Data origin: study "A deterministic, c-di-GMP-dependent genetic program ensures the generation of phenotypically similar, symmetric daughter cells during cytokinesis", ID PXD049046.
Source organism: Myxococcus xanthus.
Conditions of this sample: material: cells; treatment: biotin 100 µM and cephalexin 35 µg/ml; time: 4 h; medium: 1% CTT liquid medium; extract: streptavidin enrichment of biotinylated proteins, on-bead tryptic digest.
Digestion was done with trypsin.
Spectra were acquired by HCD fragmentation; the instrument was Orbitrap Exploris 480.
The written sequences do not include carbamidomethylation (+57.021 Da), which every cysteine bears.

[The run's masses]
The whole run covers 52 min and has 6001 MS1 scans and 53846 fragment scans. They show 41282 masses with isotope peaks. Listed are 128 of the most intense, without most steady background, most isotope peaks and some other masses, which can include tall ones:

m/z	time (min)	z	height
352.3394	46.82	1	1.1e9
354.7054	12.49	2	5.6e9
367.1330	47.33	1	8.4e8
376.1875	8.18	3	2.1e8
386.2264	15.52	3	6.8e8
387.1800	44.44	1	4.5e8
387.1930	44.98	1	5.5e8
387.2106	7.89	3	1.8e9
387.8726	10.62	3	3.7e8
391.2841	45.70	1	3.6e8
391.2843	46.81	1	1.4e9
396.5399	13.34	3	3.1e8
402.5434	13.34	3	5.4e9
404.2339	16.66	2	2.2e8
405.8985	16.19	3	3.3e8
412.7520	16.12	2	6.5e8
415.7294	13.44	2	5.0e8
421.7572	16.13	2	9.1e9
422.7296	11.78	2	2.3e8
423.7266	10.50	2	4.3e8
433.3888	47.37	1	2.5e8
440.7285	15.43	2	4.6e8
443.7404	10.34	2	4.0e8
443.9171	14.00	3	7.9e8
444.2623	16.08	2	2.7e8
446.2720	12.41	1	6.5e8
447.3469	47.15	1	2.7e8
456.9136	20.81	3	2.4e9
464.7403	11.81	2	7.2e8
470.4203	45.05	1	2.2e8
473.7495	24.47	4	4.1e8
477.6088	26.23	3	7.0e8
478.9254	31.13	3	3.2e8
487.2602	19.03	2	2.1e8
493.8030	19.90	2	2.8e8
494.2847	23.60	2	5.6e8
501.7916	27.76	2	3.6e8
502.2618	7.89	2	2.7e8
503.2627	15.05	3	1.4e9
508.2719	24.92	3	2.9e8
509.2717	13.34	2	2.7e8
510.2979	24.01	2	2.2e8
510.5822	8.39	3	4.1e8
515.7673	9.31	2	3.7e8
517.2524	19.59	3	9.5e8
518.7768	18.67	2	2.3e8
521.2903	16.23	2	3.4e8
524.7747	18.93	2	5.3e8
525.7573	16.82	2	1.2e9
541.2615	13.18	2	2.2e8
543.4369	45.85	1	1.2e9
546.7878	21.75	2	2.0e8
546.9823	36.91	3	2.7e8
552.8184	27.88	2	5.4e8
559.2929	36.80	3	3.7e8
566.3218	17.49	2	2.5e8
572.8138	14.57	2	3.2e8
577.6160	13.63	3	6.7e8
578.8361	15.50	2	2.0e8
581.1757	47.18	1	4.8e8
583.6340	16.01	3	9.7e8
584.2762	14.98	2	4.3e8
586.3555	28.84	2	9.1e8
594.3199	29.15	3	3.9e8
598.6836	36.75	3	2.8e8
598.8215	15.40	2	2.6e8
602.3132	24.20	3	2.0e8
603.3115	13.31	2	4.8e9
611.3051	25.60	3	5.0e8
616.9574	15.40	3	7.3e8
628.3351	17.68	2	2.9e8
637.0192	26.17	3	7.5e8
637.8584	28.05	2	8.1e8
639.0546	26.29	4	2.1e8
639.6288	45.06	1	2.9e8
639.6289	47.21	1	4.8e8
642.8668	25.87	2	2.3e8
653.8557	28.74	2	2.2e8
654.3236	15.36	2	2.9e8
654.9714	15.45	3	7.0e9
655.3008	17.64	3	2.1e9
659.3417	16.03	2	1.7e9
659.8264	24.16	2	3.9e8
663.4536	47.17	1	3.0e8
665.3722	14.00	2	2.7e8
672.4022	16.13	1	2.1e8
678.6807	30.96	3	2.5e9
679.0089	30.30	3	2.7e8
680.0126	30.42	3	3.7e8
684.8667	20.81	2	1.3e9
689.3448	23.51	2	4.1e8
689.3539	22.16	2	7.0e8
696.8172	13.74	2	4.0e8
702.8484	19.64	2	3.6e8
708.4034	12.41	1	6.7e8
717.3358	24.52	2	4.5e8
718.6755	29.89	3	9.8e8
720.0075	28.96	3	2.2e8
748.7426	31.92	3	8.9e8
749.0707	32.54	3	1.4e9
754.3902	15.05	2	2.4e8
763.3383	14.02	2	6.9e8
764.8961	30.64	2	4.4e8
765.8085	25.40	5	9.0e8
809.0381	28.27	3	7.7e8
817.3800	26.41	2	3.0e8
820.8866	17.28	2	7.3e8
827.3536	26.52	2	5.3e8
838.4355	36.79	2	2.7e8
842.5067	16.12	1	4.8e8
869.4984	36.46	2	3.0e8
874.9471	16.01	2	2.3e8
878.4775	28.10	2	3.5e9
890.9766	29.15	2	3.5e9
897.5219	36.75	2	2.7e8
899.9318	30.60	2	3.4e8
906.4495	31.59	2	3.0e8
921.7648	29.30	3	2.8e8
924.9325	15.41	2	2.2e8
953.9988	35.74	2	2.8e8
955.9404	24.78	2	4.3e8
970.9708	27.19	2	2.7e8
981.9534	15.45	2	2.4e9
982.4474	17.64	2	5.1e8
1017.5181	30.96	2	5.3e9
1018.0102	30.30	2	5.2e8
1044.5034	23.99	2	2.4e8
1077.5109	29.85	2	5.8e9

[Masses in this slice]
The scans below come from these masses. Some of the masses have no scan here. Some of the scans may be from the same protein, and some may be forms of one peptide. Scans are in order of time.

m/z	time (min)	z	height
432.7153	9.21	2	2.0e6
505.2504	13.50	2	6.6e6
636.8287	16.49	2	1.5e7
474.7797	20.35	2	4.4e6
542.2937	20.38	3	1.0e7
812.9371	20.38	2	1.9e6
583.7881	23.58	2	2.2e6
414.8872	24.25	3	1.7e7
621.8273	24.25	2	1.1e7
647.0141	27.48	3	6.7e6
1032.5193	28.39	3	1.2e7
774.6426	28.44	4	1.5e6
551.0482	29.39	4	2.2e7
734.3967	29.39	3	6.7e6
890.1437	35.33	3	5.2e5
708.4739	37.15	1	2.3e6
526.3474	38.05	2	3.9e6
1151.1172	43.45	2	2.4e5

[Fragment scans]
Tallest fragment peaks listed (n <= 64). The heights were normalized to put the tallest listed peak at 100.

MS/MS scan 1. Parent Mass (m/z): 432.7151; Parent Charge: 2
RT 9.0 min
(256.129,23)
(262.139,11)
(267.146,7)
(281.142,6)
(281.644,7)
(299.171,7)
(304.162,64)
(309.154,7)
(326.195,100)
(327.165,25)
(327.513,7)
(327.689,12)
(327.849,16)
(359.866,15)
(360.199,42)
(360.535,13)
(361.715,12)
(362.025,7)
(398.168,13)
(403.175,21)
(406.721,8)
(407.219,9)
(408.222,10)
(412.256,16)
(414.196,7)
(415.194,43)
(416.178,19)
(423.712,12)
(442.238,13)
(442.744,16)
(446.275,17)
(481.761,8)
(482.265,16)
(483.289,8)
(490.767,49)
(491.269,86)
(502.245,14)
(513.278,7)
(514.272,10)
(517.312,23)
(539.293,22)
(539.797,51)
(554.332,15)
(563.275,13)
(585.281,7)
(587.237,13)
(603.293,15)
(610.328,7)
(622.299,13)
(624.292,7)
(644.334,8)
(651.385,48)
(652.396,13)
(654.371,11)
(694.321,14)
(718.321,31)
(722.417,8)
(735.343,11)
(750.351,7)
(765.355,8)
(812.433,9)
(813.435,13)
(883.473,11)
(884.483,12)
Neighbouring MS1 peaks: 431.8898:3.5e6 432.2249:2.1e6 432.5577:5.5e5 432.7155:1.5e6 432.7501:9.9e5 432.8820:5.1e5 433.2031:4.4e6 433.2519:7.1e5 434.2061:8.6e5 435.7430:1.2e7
Fragment ions:
y2+ +DK	262.14
b3+ +RMD	403.18
b4+ +V	502.25
b5+ +T	603.29
b6+ +D	718.32
b5-H2O+	585.28
p-H2O++	423.71
Best hit: RMDVTDK
Confidence: 90%
Competing matches: none found
Apparently also in the isolation window: DTPPAGTHATAVR, charge 3, m/z 431.89; its peaks: y4+ 446.28, y5+ 517.31, y6+ 654.37, y8+ 812.43, y9+ 883.47

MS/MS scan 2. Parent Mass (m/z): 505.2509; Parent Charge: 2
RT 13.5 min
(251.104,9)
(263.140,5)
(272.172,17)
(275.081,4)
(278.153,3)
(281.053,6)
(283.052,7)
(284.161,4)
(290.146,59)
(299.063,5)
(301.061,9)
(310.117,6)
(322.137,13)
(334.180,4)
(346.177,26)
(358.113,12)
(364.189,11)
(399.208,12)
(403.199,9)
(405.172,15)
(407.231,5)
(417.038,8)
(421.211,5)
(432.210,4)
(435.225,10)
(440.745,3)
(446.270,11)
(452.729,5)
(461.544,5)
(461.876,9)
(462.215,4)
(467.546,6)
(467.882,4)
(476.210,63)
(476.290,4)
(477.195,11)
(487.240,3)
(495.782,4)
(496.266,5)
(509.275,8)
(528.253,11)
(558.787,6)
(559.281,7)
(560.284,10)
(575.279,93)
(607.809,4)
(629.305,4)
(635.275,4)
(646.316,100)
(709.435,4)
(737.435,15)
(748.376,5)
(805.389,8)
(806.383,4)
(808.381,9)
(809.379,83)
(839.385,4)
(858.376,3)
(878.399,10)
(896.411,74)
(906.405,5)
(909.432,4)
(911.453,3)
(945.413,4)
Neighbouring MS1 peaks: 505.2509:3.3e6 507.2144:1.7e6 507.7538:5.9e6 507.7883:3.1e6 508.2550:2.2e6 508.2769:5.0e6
Fragment ions:
y2+ +DR	290.15
y3+ +D	405.17
y4+ +A	476.21
y5+ +V	575.28
y6+ +A	646.32
y7+ +Y	809.38
y8+ +S	896.41
b3+ +LSY	364.19
b4+ +A	435.23
y8-H2O+	878.40
b3-H2O+	346.18
a4+	407.23
internal-SY	251.10
internal-SYA	322.14
internal-SYAV	421.21
Best hit: LSYAVADDR
Confidence: 99%
Competing matches: none found

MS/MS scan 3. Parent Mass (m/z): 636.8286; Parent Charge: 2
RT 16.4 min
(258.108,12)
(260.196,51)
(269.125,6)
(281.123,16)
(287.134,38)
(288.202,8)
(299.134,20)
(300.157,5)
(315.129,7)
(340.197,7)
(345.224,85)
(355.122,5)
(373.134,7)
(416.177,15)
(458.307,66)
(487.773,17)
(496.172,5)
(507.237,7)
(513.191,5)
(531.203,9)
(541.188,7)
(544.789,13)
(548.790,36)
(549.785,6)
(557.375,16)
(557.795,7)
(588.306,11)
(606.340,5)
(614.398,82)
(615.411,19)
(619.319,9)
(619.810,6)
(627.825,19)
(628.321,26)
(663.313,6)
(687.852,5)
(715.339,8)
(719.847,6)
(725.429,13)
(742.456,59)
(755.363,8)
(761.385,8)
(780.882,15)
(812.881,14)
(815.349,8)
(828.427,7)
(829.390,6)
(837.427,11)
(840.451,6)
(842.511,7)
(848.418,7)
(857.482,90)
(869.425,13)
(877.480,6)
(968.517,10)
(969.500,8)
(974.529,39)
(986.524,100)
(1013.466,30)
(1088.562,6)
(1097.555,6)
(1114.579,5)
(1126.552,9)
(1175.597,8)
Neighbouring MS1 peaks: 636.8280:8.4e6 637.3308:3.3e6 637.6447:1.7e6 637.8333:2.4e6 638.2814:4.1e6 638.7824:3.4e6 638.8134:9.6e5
Fragment ions:
y2+ +LR	288.20
y3+ +G	345.22
y4+ +I	458.31
y5+ +V	557.38
y6+ +G	614.40
y7+ +Q	742.46
y8+ +D	857.48
y9+ +E	986.52
y10+ +Q	1114.58
y10++	557.80
b3+ +TGQ	287.13
b4+ +E	416.18
b5+ +D	531.20
b8+ +QGV	815.35
y7-NH3+	725.43
y8-NH3+	840.45
y9-H2O+	968.52
y9-NH3+	969.50
y10-NH3+	1097.56
y10-H2O++	548.79
b3-H2O+	269.13
b5-H2O+	513.19
p-H2O++	627.83
p-NH3++	628.32
internal-QE	258.11
internal-GQE	315.13
internal-QED-H2O	355.12
internal-QED	373.13
Best hit: TGQEDQGVIGLR
Confidence: 99%
Competing matches: none found

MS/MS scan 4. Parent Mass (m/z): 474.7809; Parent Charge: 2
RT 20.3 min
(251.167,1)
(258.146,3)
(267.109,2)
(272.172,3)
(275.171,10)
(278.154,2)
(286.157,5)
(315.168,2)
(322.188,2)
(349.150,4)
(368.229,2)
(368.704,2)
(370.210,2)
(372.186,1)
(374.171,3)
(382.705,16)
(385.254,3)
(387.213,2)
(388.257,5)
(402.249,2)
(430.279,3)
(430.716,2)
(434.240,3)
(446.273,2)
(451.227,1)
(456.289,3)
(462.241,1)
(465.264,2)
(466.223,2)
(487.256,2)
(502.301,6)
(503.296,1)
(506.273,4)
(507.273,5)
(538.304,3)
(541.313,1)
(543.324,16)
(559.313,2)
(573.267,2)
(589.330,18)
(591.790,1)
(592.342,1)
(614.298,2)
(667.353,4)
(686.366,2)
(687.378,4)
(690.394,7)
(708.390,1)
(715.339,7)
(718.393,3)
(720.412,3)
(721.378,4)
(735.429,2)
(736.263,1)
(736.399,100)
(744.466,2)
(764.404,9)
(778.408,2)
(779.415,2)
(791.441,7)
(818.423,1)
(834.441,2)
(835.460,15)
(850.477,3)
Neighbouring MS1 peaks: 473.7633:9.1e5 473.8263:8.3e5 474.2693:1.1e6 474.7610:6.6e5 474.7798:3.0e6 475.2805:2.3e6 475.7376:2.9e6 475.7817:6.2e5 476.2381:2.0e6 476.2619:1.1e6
Fragment ions:
y3+ +GAK	275.17
y4+ +I	388.26
y5+ +N	502.30
y6+ +S	589.33
y7+ +F	736.40
y7++	368.70
y8+ +V	835.46
y3-NH3+	258.15
y7-H2O+	718.39
internal-SNI	315.17
internal-FSN	349.15
internal-SNIG	372.19
Best hit: LVFSNIGAK
Confidence: 99%
Competing matches: none found

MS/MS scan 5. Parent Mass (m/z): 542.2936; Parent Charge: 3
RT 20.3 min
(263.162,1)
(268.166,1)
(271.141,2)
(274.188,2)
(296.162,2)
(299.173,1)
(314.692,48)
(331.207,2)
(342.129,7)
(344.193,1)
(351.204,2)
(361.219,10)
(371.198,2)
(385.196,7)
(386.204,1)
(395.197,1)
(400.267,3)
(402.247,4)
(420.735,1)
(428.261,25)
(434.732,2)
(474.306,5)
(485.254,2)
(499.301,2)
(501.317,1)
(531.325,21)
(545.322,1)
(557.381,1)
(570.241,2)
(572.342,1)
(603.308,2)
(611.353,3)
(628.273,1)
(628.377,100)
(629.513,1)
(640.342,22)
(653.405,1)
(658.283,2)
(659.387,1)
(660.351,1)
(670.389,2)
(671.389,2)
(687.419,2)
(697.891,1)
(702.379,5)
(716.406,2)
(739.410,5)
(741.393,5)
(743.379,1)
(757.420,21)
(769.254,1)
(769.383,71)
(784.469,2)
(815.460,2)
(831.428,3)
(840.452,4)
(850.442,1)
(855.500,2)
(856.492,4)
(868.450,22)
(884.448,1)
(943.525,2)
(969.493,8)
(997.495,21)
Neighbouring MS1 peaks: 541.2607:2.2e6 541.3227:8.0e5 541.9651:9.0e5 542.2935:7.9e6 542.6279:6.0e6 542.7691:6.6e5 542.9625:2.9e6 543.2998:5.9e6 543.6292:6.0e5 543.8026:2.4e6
Fragment ions:
y2+ +VR	274.19
y3+ +S	361.22
y4+ +L	474.31
y5+ +G	531.33
y6+ +P	628.38
y6++	314.69
y7+ +E	757.42
y8+ +V	856.49
b4+	428.26
b5++ +P	263.16
b6+ +D	640.34
b7+ +E	769.38
b7++	385.20
b8+ +V	868.45
b8++	434.73
b9+ +E	997.50
y3-NH3+	344.19
y6-NH3+	611.35
y7-H2O+	739.41
b8-H2O+	850.44
a4+	400.27
a7+	741.39
a8+	840.45
a9+	969.49
internal-GLP	268.17
internal-PDE	342.13
internal-PDEVE	570.24
Best hit: RTGLPDEVEPGLSVR
Confidence: 99%
Competing matches: none found
Apparently also in the isolation window: RGQVLVIDDEPAVGR, charge 3, m/z 541.96; its peaks: y3+ 331.21, y4+ 402.25, y5+ 499.30, b6+ 653.41

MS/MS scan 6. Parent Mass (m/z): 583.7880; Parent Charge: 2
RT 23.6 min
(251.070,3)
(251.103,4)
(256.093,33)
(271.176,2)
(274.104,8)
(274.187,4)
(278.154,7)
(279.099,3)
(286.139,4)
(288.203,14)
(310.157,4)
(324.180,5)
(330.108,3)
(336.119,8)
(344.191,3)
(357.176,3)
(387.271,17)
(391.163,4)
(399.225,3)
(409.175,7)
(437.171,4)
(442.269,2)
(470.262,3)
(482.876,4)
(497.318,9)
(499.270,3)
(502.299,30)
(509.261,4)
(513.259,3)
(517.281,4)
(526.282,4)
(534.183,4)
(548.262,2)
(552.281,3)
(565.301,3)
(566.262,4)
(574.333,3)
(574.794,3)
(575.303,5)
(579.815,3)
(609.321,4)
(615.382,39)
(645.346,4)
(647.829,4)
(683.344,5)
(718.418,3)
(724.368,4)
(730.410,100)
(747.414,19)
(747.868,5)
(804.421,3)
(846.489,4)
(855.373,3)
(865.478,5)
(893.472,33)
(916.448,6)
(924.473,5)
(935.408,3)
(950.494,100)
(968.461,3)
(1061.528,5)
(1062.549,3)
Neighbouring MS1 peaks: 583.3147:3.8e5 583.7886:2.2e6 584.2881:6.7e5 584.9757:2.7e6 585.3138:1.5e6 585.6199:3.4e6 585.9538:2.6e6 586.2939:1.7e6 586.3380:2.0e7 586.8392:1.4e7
Fragment ions:
y2+ +LR	288.20
y3+ +V	387.27
y4+ +D	502.30
y5+ +L	615.38
y6+ +D	730.41
y7+ +Y	893.47
y8+ +G	950.49
b3+ +DTG	274.10
b4+ +Y	437.17
y2-NH3+	271.18
b3-H2O+	256.09
b5-H2O+	534.18
a4+	409.18
internal-YD-CO	251.10
internal-YD	279.10
internal-GYD	336.12
Best hit: DTGYDLDVLR
Confidence: 99%
Competing matches: none found

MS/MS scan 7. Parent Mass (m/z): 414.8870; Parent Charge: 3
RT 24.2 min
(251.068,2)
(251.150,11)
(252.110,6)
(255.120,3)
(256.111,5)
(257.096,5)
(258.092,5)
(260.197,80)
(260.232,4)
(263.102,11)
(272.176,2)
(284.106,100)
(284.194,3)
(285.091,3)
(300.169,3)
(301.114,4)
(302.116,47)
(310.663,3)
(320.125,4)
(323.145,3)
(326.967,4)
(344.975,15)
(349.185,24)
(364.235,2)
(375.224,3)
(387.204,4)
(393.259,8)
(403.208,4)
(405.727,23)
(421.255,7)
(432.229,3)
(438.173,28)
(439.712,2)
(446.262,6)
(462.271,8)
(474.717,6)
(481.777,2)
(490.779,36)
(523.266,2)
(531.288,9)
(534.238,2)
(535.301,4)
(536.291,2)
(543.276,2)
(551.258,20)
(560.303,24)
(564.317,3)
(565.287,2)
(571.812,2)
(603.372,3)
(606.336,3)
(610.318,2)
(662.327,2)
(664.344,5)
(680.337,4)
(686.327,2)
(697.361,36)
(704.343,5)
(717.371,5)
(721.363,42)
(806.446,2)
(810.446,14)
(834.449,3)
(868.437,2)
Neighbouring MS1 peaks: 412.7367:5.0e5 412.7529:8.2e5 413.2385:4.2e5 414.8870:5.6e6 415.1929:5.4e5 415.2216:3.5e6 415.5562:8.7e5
Fragment ions:
y2+ +LK	260.20
y3+ +D	375.22
y4+ +A	446.26
y5+ +N	560.30
y6+ +H	697.36
y6++	349.19
y7+ +L	810.45
y7++	405.73
y8++ +L	462.27
y9++ +G	490.78
y10++ +F	564.32
b2+ +DF	263.10
b3+ +G	320.13
b8+	868.44
y5-NH3+	543.28
y6-NH3+	680.34
y9-H2O++	481.78
b3-H2O+	302.12
internal-LH	251.15
internal-HN	252.11
internal-NAD	301.11
internal-HNA	323.15
internal-LLH	364.24
internal-GLLH	421.26
internal-HNAD	438.17
Best hit: DFGLLHNADLK
Confidence: 99%
Competing matches: none found

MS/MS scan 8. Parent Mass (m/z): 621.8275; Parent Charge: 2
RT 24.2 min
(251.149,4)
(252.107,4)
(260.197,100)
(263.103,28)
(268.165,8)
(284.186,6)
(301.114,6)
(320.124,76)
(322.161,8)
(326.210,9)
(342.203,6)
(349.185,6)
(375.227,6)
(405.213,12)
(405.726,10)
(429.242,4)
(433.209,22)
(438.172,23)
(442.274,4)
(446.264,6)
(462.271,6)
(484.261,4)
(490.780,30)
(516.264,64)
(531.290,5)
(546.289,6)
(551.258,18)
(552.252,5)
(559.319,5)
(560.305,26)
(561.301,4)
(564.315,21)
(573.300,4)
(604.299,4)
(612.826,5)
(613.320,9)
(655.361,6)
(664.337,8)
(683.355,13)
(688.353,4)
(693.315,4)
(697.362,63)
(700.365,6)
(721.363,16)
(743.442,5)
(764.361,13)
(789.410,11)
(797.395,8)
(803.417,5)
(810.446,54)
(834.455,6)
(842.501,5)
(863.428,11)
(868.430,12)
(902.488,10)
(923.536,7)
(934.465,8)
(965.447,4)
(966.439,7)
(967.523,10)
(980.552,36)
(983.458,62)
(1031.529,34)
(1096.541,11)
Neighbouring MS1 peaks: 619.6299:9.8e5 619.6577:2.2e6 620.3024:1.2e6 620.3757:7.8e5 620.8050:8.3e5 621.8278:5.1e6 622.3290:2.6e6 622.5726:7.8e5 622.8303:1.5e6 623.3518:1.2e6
The same neutral mass as scan 7, at another charge and at about the same time. Recurring here: scan 7's y5+, y6+, y6++, y7+, y7++, y8++, y9++ and y10++.
Fragment ions:
y2+ +LK	260.20
y3+ +D	375.23
y4+ +A	446.26
y5+ +N	560.31
y6+ +H	697.36
y6++	349.19
y7+ +L	810.45
y7++	405.73
y8+ +L	923.54
y8++	462.27
y9+ +G	980.55
y9++	490.78
y10++ +F	564.32
b2+ +DF	263.10
b3+ +G	320.12
b4+ +L	433.21
b5+ +L	546.29
b6+ +H	683.36
b7+ +N	797.40
b8+ +A	868.43
b9+ +D	983.46
b10+ +L	1096.54
b9-H2O+	965.45
b9-NH3+	966.44
a4+	405.21
a6+	655.36
p-H2O++	612.83
p-NH3++	613.32
internal-LH	251.15
internal-HN	252.11
internal-NAD	301.11
internal-HNAD	438.17
Best hit: DFGLLHNADLK
Confidence: 99%
Competing matches: none found
Apparently also in the isolation window: LVELTEGLVDR, charge 2, m/z 622.35; its peaks: b3+ 342.20, y5+ 559.32, y7+ 789.41, y8+ 902.49

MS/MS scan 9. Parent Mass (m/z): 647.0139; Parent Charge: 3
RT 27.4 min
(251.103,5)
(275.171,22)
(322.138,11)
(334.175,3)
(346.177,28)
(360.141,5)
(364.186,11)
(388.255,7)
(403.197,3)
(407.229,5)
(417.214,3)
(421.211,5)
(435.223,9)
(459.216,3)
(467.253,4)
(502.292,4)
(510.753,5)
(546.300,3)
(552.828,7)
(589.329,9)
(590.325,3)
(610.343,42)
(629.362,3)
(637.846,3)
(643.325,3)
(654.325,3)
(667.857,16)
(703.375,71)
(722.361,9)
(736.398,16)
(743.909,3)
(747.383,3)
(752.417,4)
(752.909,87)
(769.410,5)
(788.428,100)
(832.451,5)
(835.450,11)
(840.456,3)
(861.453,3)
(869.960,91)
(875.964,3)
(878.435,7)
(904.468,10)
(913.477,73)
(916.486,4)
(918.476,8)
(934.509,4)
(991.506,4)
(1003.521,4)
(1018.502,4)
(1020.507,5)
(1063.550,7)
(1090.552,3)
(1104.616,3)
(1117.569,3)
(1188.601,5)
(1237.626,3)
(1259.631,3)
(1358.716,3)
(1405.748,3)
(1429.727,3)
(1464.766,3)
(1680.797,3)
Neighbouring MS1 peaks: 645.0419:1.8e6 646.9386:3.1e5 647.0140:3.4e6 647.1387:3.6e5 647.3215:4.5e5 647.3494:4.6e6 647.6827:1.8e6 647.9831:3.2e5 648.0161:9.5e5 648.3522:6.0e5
Against scan 2, this peptide measures about 929.53 Da heavier. The peaks in common include that scan's b3+ and b4+. Shifted by that mass: that scan's y4+ to 1405.75 (y13+ here).
Fragment ions:
y3+ +GAK	275.17
y4+ +I	388.26
y6+ +SN	589.33
y7+ +F	736.40
y10++ +RLV	552.83
y11++ +D	610.34
y12++ +D	667.86
y13+ +A	1405.75
y13++	703.38
y14++ +V	752.91
y15++ +A	788.43
y16++ +Y	869.96
y17++ +S	913.48
b3+ +LSY	364.19
b4+ +A	435.22
b16++	861.45
y14-H2O++	743.91
y17-H2O++	904.47
b3-H2O+	346.18
b4-H2O+	417.21
a4+	407.23
internal-SY	251.10
internal-SYA	322.14
internal-YAV	334.18
internal-SYAV	421.21
Best hit: LSYAVADDRLVFSNIGAK
Confidence: 99%
Competing matches: none found

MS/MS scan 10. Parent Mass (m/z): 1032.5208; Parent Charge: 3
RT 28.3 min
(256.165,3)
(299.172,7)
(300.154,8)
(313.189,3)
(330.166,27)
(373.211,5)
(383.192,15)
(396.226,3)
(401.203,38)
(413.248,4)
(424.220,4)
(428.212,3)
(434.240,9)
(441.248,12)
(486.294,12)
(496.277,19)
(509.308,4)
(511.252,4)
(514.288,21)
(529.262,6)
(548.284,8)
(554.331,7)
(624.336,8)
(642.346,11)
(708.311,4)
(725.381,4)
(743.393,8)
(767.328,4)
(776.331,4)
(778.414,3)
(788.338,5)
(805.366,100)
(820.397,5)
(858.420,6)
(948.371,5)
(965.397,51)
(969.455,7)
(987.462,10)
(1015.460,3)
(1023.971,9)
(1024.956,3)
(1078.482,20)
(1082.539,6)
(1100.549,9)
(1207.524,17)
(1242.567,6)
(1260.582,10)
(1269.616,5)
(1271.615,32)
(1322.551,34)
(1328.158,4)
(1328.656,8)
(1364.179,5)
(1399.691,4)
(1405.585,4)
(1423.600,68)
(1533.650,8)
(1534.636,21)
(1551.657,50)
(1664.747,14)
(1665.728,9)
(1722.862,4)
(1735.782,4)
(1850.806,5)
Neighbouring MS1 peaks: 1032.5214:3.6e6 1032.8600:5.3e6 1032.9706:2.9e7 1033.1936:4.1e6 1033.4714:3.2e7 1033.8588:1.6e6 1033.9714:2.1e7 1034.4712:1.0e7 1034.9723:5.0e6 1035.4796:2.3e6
Fragment ions:
y6+	778.41
y11+	1269.62
y15+	1722.86
y24++	1271.62
y25++ +I	1328.16
b3+ +LGQ	299.17
b5+ +AA	441.25
b6+ +I	554.33
b5-NH3+	424.22
a5+	413.25
y25++ 13C	1328.66
Best hit: LGQAAIPLAAGHSGEPDIQGGYVDYELTPR
Confidence: 60%
Competing matches: none found
Apparently also in the isolation window: TLDALQTDELCPCNWTK, charge 2, m/z 1032.97; its peaks: b3+ 330.17, b4+ 401.20, y3+ 434.24, b5+ 514.29, y4+ 548.28, b6+ 642.35, y5+ 708.31, b7+ 743.39, y6+ 805.37, b8+ 858.42, y7+ 965.40, b9+ 987.46, y8+ 1078.48, b10+ 1100.55, y9+ 1207.52, b11+ 1260.58, y10+ 1322.55, y11+ 1423.60, y12+ 1551.66, y13+ 1664.75, y14+ 1735.78, y15+ 1850.81

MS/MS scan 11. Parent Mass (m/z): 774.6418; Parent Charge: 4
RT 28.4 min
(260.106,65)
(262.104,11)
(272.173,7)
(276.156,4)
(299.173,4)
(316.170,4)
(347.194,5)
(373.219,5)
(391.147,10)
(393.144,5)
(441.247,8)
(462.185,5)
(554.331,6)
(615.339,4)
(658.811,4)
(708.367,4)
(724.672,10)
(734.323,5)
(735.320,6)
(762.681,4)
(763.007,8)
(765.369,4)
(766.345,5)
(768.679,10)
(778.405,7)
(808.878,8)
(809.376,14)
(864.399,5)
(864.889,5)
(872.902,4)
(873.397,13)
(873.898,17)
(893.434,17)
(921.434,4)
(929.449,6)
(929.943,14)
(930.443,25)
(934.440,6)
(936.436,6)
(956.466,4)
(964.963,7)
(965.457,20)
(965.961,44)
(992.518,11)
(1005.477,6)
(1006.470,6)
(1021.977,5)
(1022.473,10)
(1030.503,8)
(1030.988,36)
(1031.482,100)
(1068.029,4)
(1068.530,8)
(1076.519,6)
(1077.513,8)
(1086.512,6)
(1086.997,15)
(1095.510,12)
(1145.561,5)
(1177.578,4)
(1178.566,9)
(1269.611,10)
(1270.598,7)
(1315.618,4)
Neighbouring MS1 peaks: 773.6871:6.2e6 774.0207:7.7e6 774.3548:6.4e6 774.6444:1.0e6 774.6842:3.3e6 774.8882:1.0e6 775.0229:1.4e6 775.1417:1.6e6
Fragment ions:
y2+ +PR	272.17
y3+ +T	373.22
y5+ +EL	615.34
y6+ +Y	778.41
y7+ +D	893.43
y8+ +V	992.52
y11+ +GGY	1269.61
y20++	1095.51
b3+ +LGQ	299.17
b5+ +AA	441.25
b6+ +I	554.33
y20-H2O++	1086.51
y20-NH3++	1087.00
Best hit: LGQAAIPLAAGHSGEPDIQGGYVDYELTPR
Confidence: 90%
Competing matches: none found
Apparently also in the isolation window: MQMALESVDHTAASIEEEAEK, charge 3, m/z 773.69; its peaks: b2+ 260.11, y2+ 276.16, y3+ 347.19, b3+ 391.15, b4+ 462.19, y6+ 734.32, y8+ 934.44, y9+ 1005.48, y10+ 1076.52

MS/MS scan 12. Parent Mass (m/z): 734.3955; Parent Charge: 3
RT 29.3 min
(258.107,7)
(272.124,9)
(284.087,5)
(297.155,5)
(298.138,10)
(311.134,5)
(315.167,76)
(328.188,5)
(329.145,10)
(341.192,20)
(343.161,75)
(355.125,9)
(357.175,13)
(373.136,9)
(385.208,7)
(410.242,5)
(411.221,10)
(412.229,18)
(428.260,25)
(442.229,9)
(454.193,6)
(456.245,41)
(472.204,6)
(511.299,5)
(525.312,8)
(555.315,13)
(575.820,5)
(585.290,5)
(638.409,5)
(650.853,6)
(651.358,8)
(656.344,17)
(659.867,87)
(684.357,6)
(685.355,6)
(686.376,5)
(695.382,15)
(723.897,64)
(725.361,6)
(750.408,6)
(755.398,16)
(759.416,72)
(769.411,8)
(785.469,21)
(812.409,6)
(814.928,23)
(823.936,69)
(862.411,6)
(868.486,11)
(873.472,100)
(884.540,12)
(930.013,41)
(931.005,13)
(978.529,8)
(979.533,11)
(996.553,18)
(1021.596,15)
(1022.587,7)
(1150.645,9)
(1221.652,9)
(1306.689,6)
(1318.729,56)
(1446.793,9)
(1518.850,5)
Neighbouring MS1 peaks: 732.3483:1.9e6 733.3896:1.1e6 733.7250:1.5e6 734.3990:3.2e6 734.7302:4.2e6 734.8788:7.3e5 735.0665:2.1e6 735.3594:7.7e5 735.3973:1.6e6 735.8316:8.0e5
Fragment ions:
y3+ +HGK	341.19
y4+ +A	412.23
y5+ +L	525.31
y6+ +L	638.41
y7+ +F	785.47
y8+ +V	884.54
y9+ +H	1021.60
y9++	511.30
y10+ +E	1150.65
y10++	575.82
y11+ +A	1221.65
y12+ +P	1318.73
y12++	659.87
y13++ +A	695.38
y14+ +G	1446.79
y14++	723.90
y15++ +A	759.42
y16++ +E	823.94
y17++ +V	873.47
y18++ +I	930.01
y19++ +V	979.53
b4+	343.16
b5+ +I	456.25
b6+ +V	555.32
b7+ +E	684.36
b8+ +A	755.40
b9+ +G	812.41
b19++	931.01
y12-H2O++	650.85
y12-NH3++	651.36
y13-H2O++	686.38
y15-H2O++	750.41
y16-H2O++	814.93
a4+	315.17
internal-EAG	258.11
internal-GDV	272.12
internal-AGAP	297.16
internal-PAE	298.14
internal-DVI	328.19
internal-EAGA	329.15
internal-VEAG	357.18
internal-GDVI	385.21
Best hit: AGDVIVEAGAPAEHVFLLAHGK
Confidence: 99%
Competing matches: none found

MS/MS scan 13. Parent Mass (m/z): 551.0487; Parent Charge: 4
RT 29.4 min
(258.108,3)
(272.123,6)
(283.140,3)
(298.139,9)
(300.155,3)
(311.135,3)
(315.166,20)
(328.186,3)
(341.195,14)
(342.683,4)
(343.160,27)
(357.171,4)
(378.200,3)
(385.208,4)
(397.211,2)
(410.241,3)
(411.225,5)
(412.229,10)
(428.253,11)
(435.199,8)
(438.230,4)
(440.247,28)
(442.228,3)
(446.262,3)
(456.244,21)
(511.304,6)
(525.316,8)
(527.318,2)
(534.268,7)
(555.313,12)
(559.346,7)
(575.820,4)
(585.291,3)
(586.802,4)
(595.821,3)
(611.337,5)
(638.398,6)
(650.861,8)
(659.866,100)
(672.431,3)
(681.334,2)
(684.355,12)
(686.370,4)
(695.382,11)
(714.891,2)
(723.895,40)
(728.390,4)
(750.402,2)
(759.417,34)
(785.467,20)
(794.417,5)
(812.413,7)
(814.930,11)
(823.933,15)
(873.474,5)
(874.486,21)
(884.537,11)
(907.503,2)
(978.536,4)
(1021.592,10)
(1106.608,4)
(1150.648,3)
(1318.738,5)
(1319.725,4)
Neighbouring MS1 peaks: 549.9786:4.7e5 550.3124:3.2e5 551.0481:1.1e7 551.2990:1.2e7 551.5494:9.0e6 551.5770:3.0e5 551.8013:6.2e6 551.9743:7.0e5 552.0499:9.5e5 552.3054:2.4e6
The same neutral mass as scan 12, in a different charge state and at about the same time. The peaks in common include scan 12's y10++, y12+, y12++, y13++, y14++, y15++, y16++ and y17++.
Fragment ions:
y3+ +HGK	341.20
y4+ +A	412.23
y5+ +L	525.32
y6+ +L	638.40
y7+ +F	785.47
y8+ +V	884.54
y9+ +H	1021.59
y9++	511.30
y10+ +E	1150.65
y10++	575.82
y11++ +A	611.34
y12+ +P	1318.74
y12++	659.87
y12+++	440.25
y13++ +A	695.38
y14++ +G	723.90
y15++ +A	759.42
y16++ +E	823.93
y17++ +V	873.47
b4+	343.16
b5+ +I	456.24
b6+ +V	555.31
b7+ +E	684.36
b9+ +AG	812.41
y12-H2O++	650.86
y13-H2O++	686.37
y14-H2O++	714.89
y15-H2O++	750.40
y16-H2O++	814.93
b5-H2O+	438.23
a4+	315.17
a5+	428.25
a6+	527.32
internal-EAG	258.11
internal-GDV	272.12
internal-PAE	298.14
internal-VEA	300.16
internal-DVI	328.19
internal-GDVI	385.21
internal-PAEH	435.20
internal-PAEHV	534.27
internal-PAEHVF	681.33
Best hit: AGDVIVEAGAPAEHVFLLAHGK
Confidence: 99%
Competing matches: none found

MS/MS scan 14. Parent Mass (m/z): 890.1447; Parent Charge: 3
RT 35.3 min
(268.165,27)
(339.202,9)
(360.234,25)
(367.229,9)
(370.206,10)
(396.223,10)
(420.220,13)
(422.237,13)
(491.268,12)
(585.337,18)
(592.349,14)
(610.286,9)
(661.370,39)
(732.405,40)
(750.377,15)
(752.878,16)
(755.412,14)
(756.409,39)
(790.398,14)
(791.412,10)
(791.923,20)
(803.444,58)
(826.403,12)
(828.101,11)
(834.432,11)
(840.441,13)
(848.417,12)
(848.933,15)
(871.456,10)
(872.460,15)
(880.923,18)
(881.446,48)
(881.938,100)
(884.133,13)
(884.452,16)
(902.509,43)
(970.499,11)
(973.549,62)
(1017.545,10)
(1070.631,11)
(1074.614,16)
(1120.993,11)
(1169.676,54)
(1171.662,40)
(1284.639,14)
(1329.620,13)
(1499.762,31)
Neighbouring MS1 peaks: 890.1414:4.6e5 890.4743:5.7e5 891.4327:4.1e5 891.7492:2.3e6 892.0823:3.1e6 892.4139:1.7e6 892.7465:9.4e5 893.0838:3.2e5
Fragment ions:
y3+ +CLK	420.22
y4+ +A	491.27
y6+ +GL	661.37
y7+ +A	732.41
y8+ +A	803.44
y9+ +V	902.51
y10+ +A	973.55
y12+ +PV	1169.68
y12++	585.34
b3+ +VAP	268.17
b4+ +A	339.20
b5+ +G	396.22
b7+ +PV	592.35
b8+ +Y	755.41
b10+ +QS	970.50
b16+	1499.76
p-H2O+++	884.13
p-NH3+++	884.45
internal-PAGPV	422.24
Best hit: VAPAGPVYQSGTLSGNPVAVAAGLACLK
Confidence: 99%
Competing matches: none found

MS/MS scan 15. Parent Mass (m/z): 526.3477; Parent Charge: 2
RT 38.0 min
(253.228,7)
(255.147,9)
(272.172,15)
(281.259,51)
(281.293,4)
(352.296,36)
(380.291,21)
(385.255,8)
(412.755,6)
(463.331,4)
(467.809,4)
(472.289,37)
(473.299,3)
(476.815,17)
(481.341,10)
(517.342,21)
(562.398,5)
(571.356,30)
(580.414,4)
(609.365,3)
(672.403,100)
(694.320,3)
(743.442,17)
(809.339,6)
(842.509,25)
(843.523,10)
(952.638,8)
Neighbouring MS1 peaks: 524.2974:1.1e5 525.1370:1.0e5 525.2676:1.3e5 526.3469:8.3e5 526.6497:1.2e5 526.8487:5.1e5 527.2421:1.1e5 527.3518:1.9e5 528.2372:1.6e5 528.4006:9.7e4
Fragment ions: none made
Best hit: none found

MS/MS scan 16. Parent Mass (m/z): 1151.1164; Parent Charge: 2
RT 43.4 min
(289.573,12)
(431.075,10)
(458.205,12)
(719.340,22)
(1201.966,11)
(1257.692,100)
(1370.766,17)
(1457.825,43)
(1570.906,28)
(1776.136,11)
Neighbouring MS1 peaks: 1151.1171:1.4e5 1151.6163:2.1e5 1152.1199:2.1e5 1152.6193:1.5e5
Fragment ions:
y11+	1257.69
y12+ +L	1370.77
y13+ +S	1457.83
y14+ +L	1570.91
internal-PCTV	458.21
Best hit: ATTPCTVLSLPQQVFEGLIAR
Confidence: 60%
Competing matches: none found

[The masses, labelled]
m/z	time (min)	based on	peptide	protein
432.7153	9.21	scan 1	RMDVTDK	Cyclic nucleotide-binding domain protein (Q1CYZ5)
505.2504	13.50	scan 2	LSYAVADDR	Cyclic nucleotide-binding domain protein (Q1CYZ5)
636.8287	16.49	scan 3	TGQEDQGVIGLR	Cyclic nucleotide-binding domain protein (Q1CYZ5)
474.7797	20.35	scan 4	LVFSNIGAK	Cyclic nucleotide-binding domain protein (Q1CYZ5)
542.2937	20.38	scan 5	RTGLPDEVEPGLSVR	Cyclic nucleotide-binding domain protein (Q1CYZ5)
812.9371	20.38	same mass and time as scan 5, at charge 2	RTGLPDEVEPGLSVR	Cyclic nucleotide-binding domain protein (Q1CYZ5)
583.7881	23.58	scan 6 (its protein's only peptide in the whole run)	DTGYDLDVLR	Phosphohydrolase (A0AAE6G4M0) (rests on one peptide)
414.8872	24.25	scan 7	DFGLLHNADLK	Cyclic nucleotide-binding domain protein (Q1CYZ5)
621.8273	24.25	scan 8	DFGLLHNADLK	Cyclic nucleotide-binding domain protein (Q1CYZ5)
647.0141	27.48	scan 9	LSYAVADDRLVFSNIGAK	Cyclic nucleotide-binding domain protein (Q1CYZ5)
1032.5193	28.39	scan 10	LGQAAIPLAAGHSGEPDIQGGYVDYELTPR (uncertain)	Cyclic nucleotide-binding domain protein (Q1CYZ5), if the peptide is right
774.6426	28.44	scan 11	LGQAAIPLAAGHSGEPDIQGGYVDYELTPR	Cyclic nucleotide-binding domain protein (Q1CYZ5)
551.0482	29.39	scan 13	AGDVIVEAGAPAEHVFLLAHGK	Cyclic nucleotide-binding domain protein (Q1CYZ5)
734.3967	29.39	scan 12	AGDVIVEAGAPAEHVFLLAHGK	Cyclic nucleotide-binding domain protein (Q1CYZ5)
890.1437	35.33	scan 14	VAPAGPVYQSGTLSGNPVAVAAGLACLK	hemL
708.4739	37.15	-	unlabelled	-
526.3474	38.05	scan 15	unlabelled	-
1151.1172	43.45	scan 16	ATTPCTVLSLPQQVFEGLIAR (uncertain)	Cyclic nucleotide-binding domain protein (Q1CYZ5), if the peptide is right

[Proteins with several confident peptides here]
- Scans 1, 2, 3, 4, 5, 7, 8, 9, 11, 12 and 13: 9 peptides of Cyclic nucleotide-binding domain protein (MXAN_6249, Q1CYZ5). These scans cover residues 62-79, 117-138, 222-251, 303-313 and 401-434 of its 465 residues. Scans 10 and 16 may belong here too.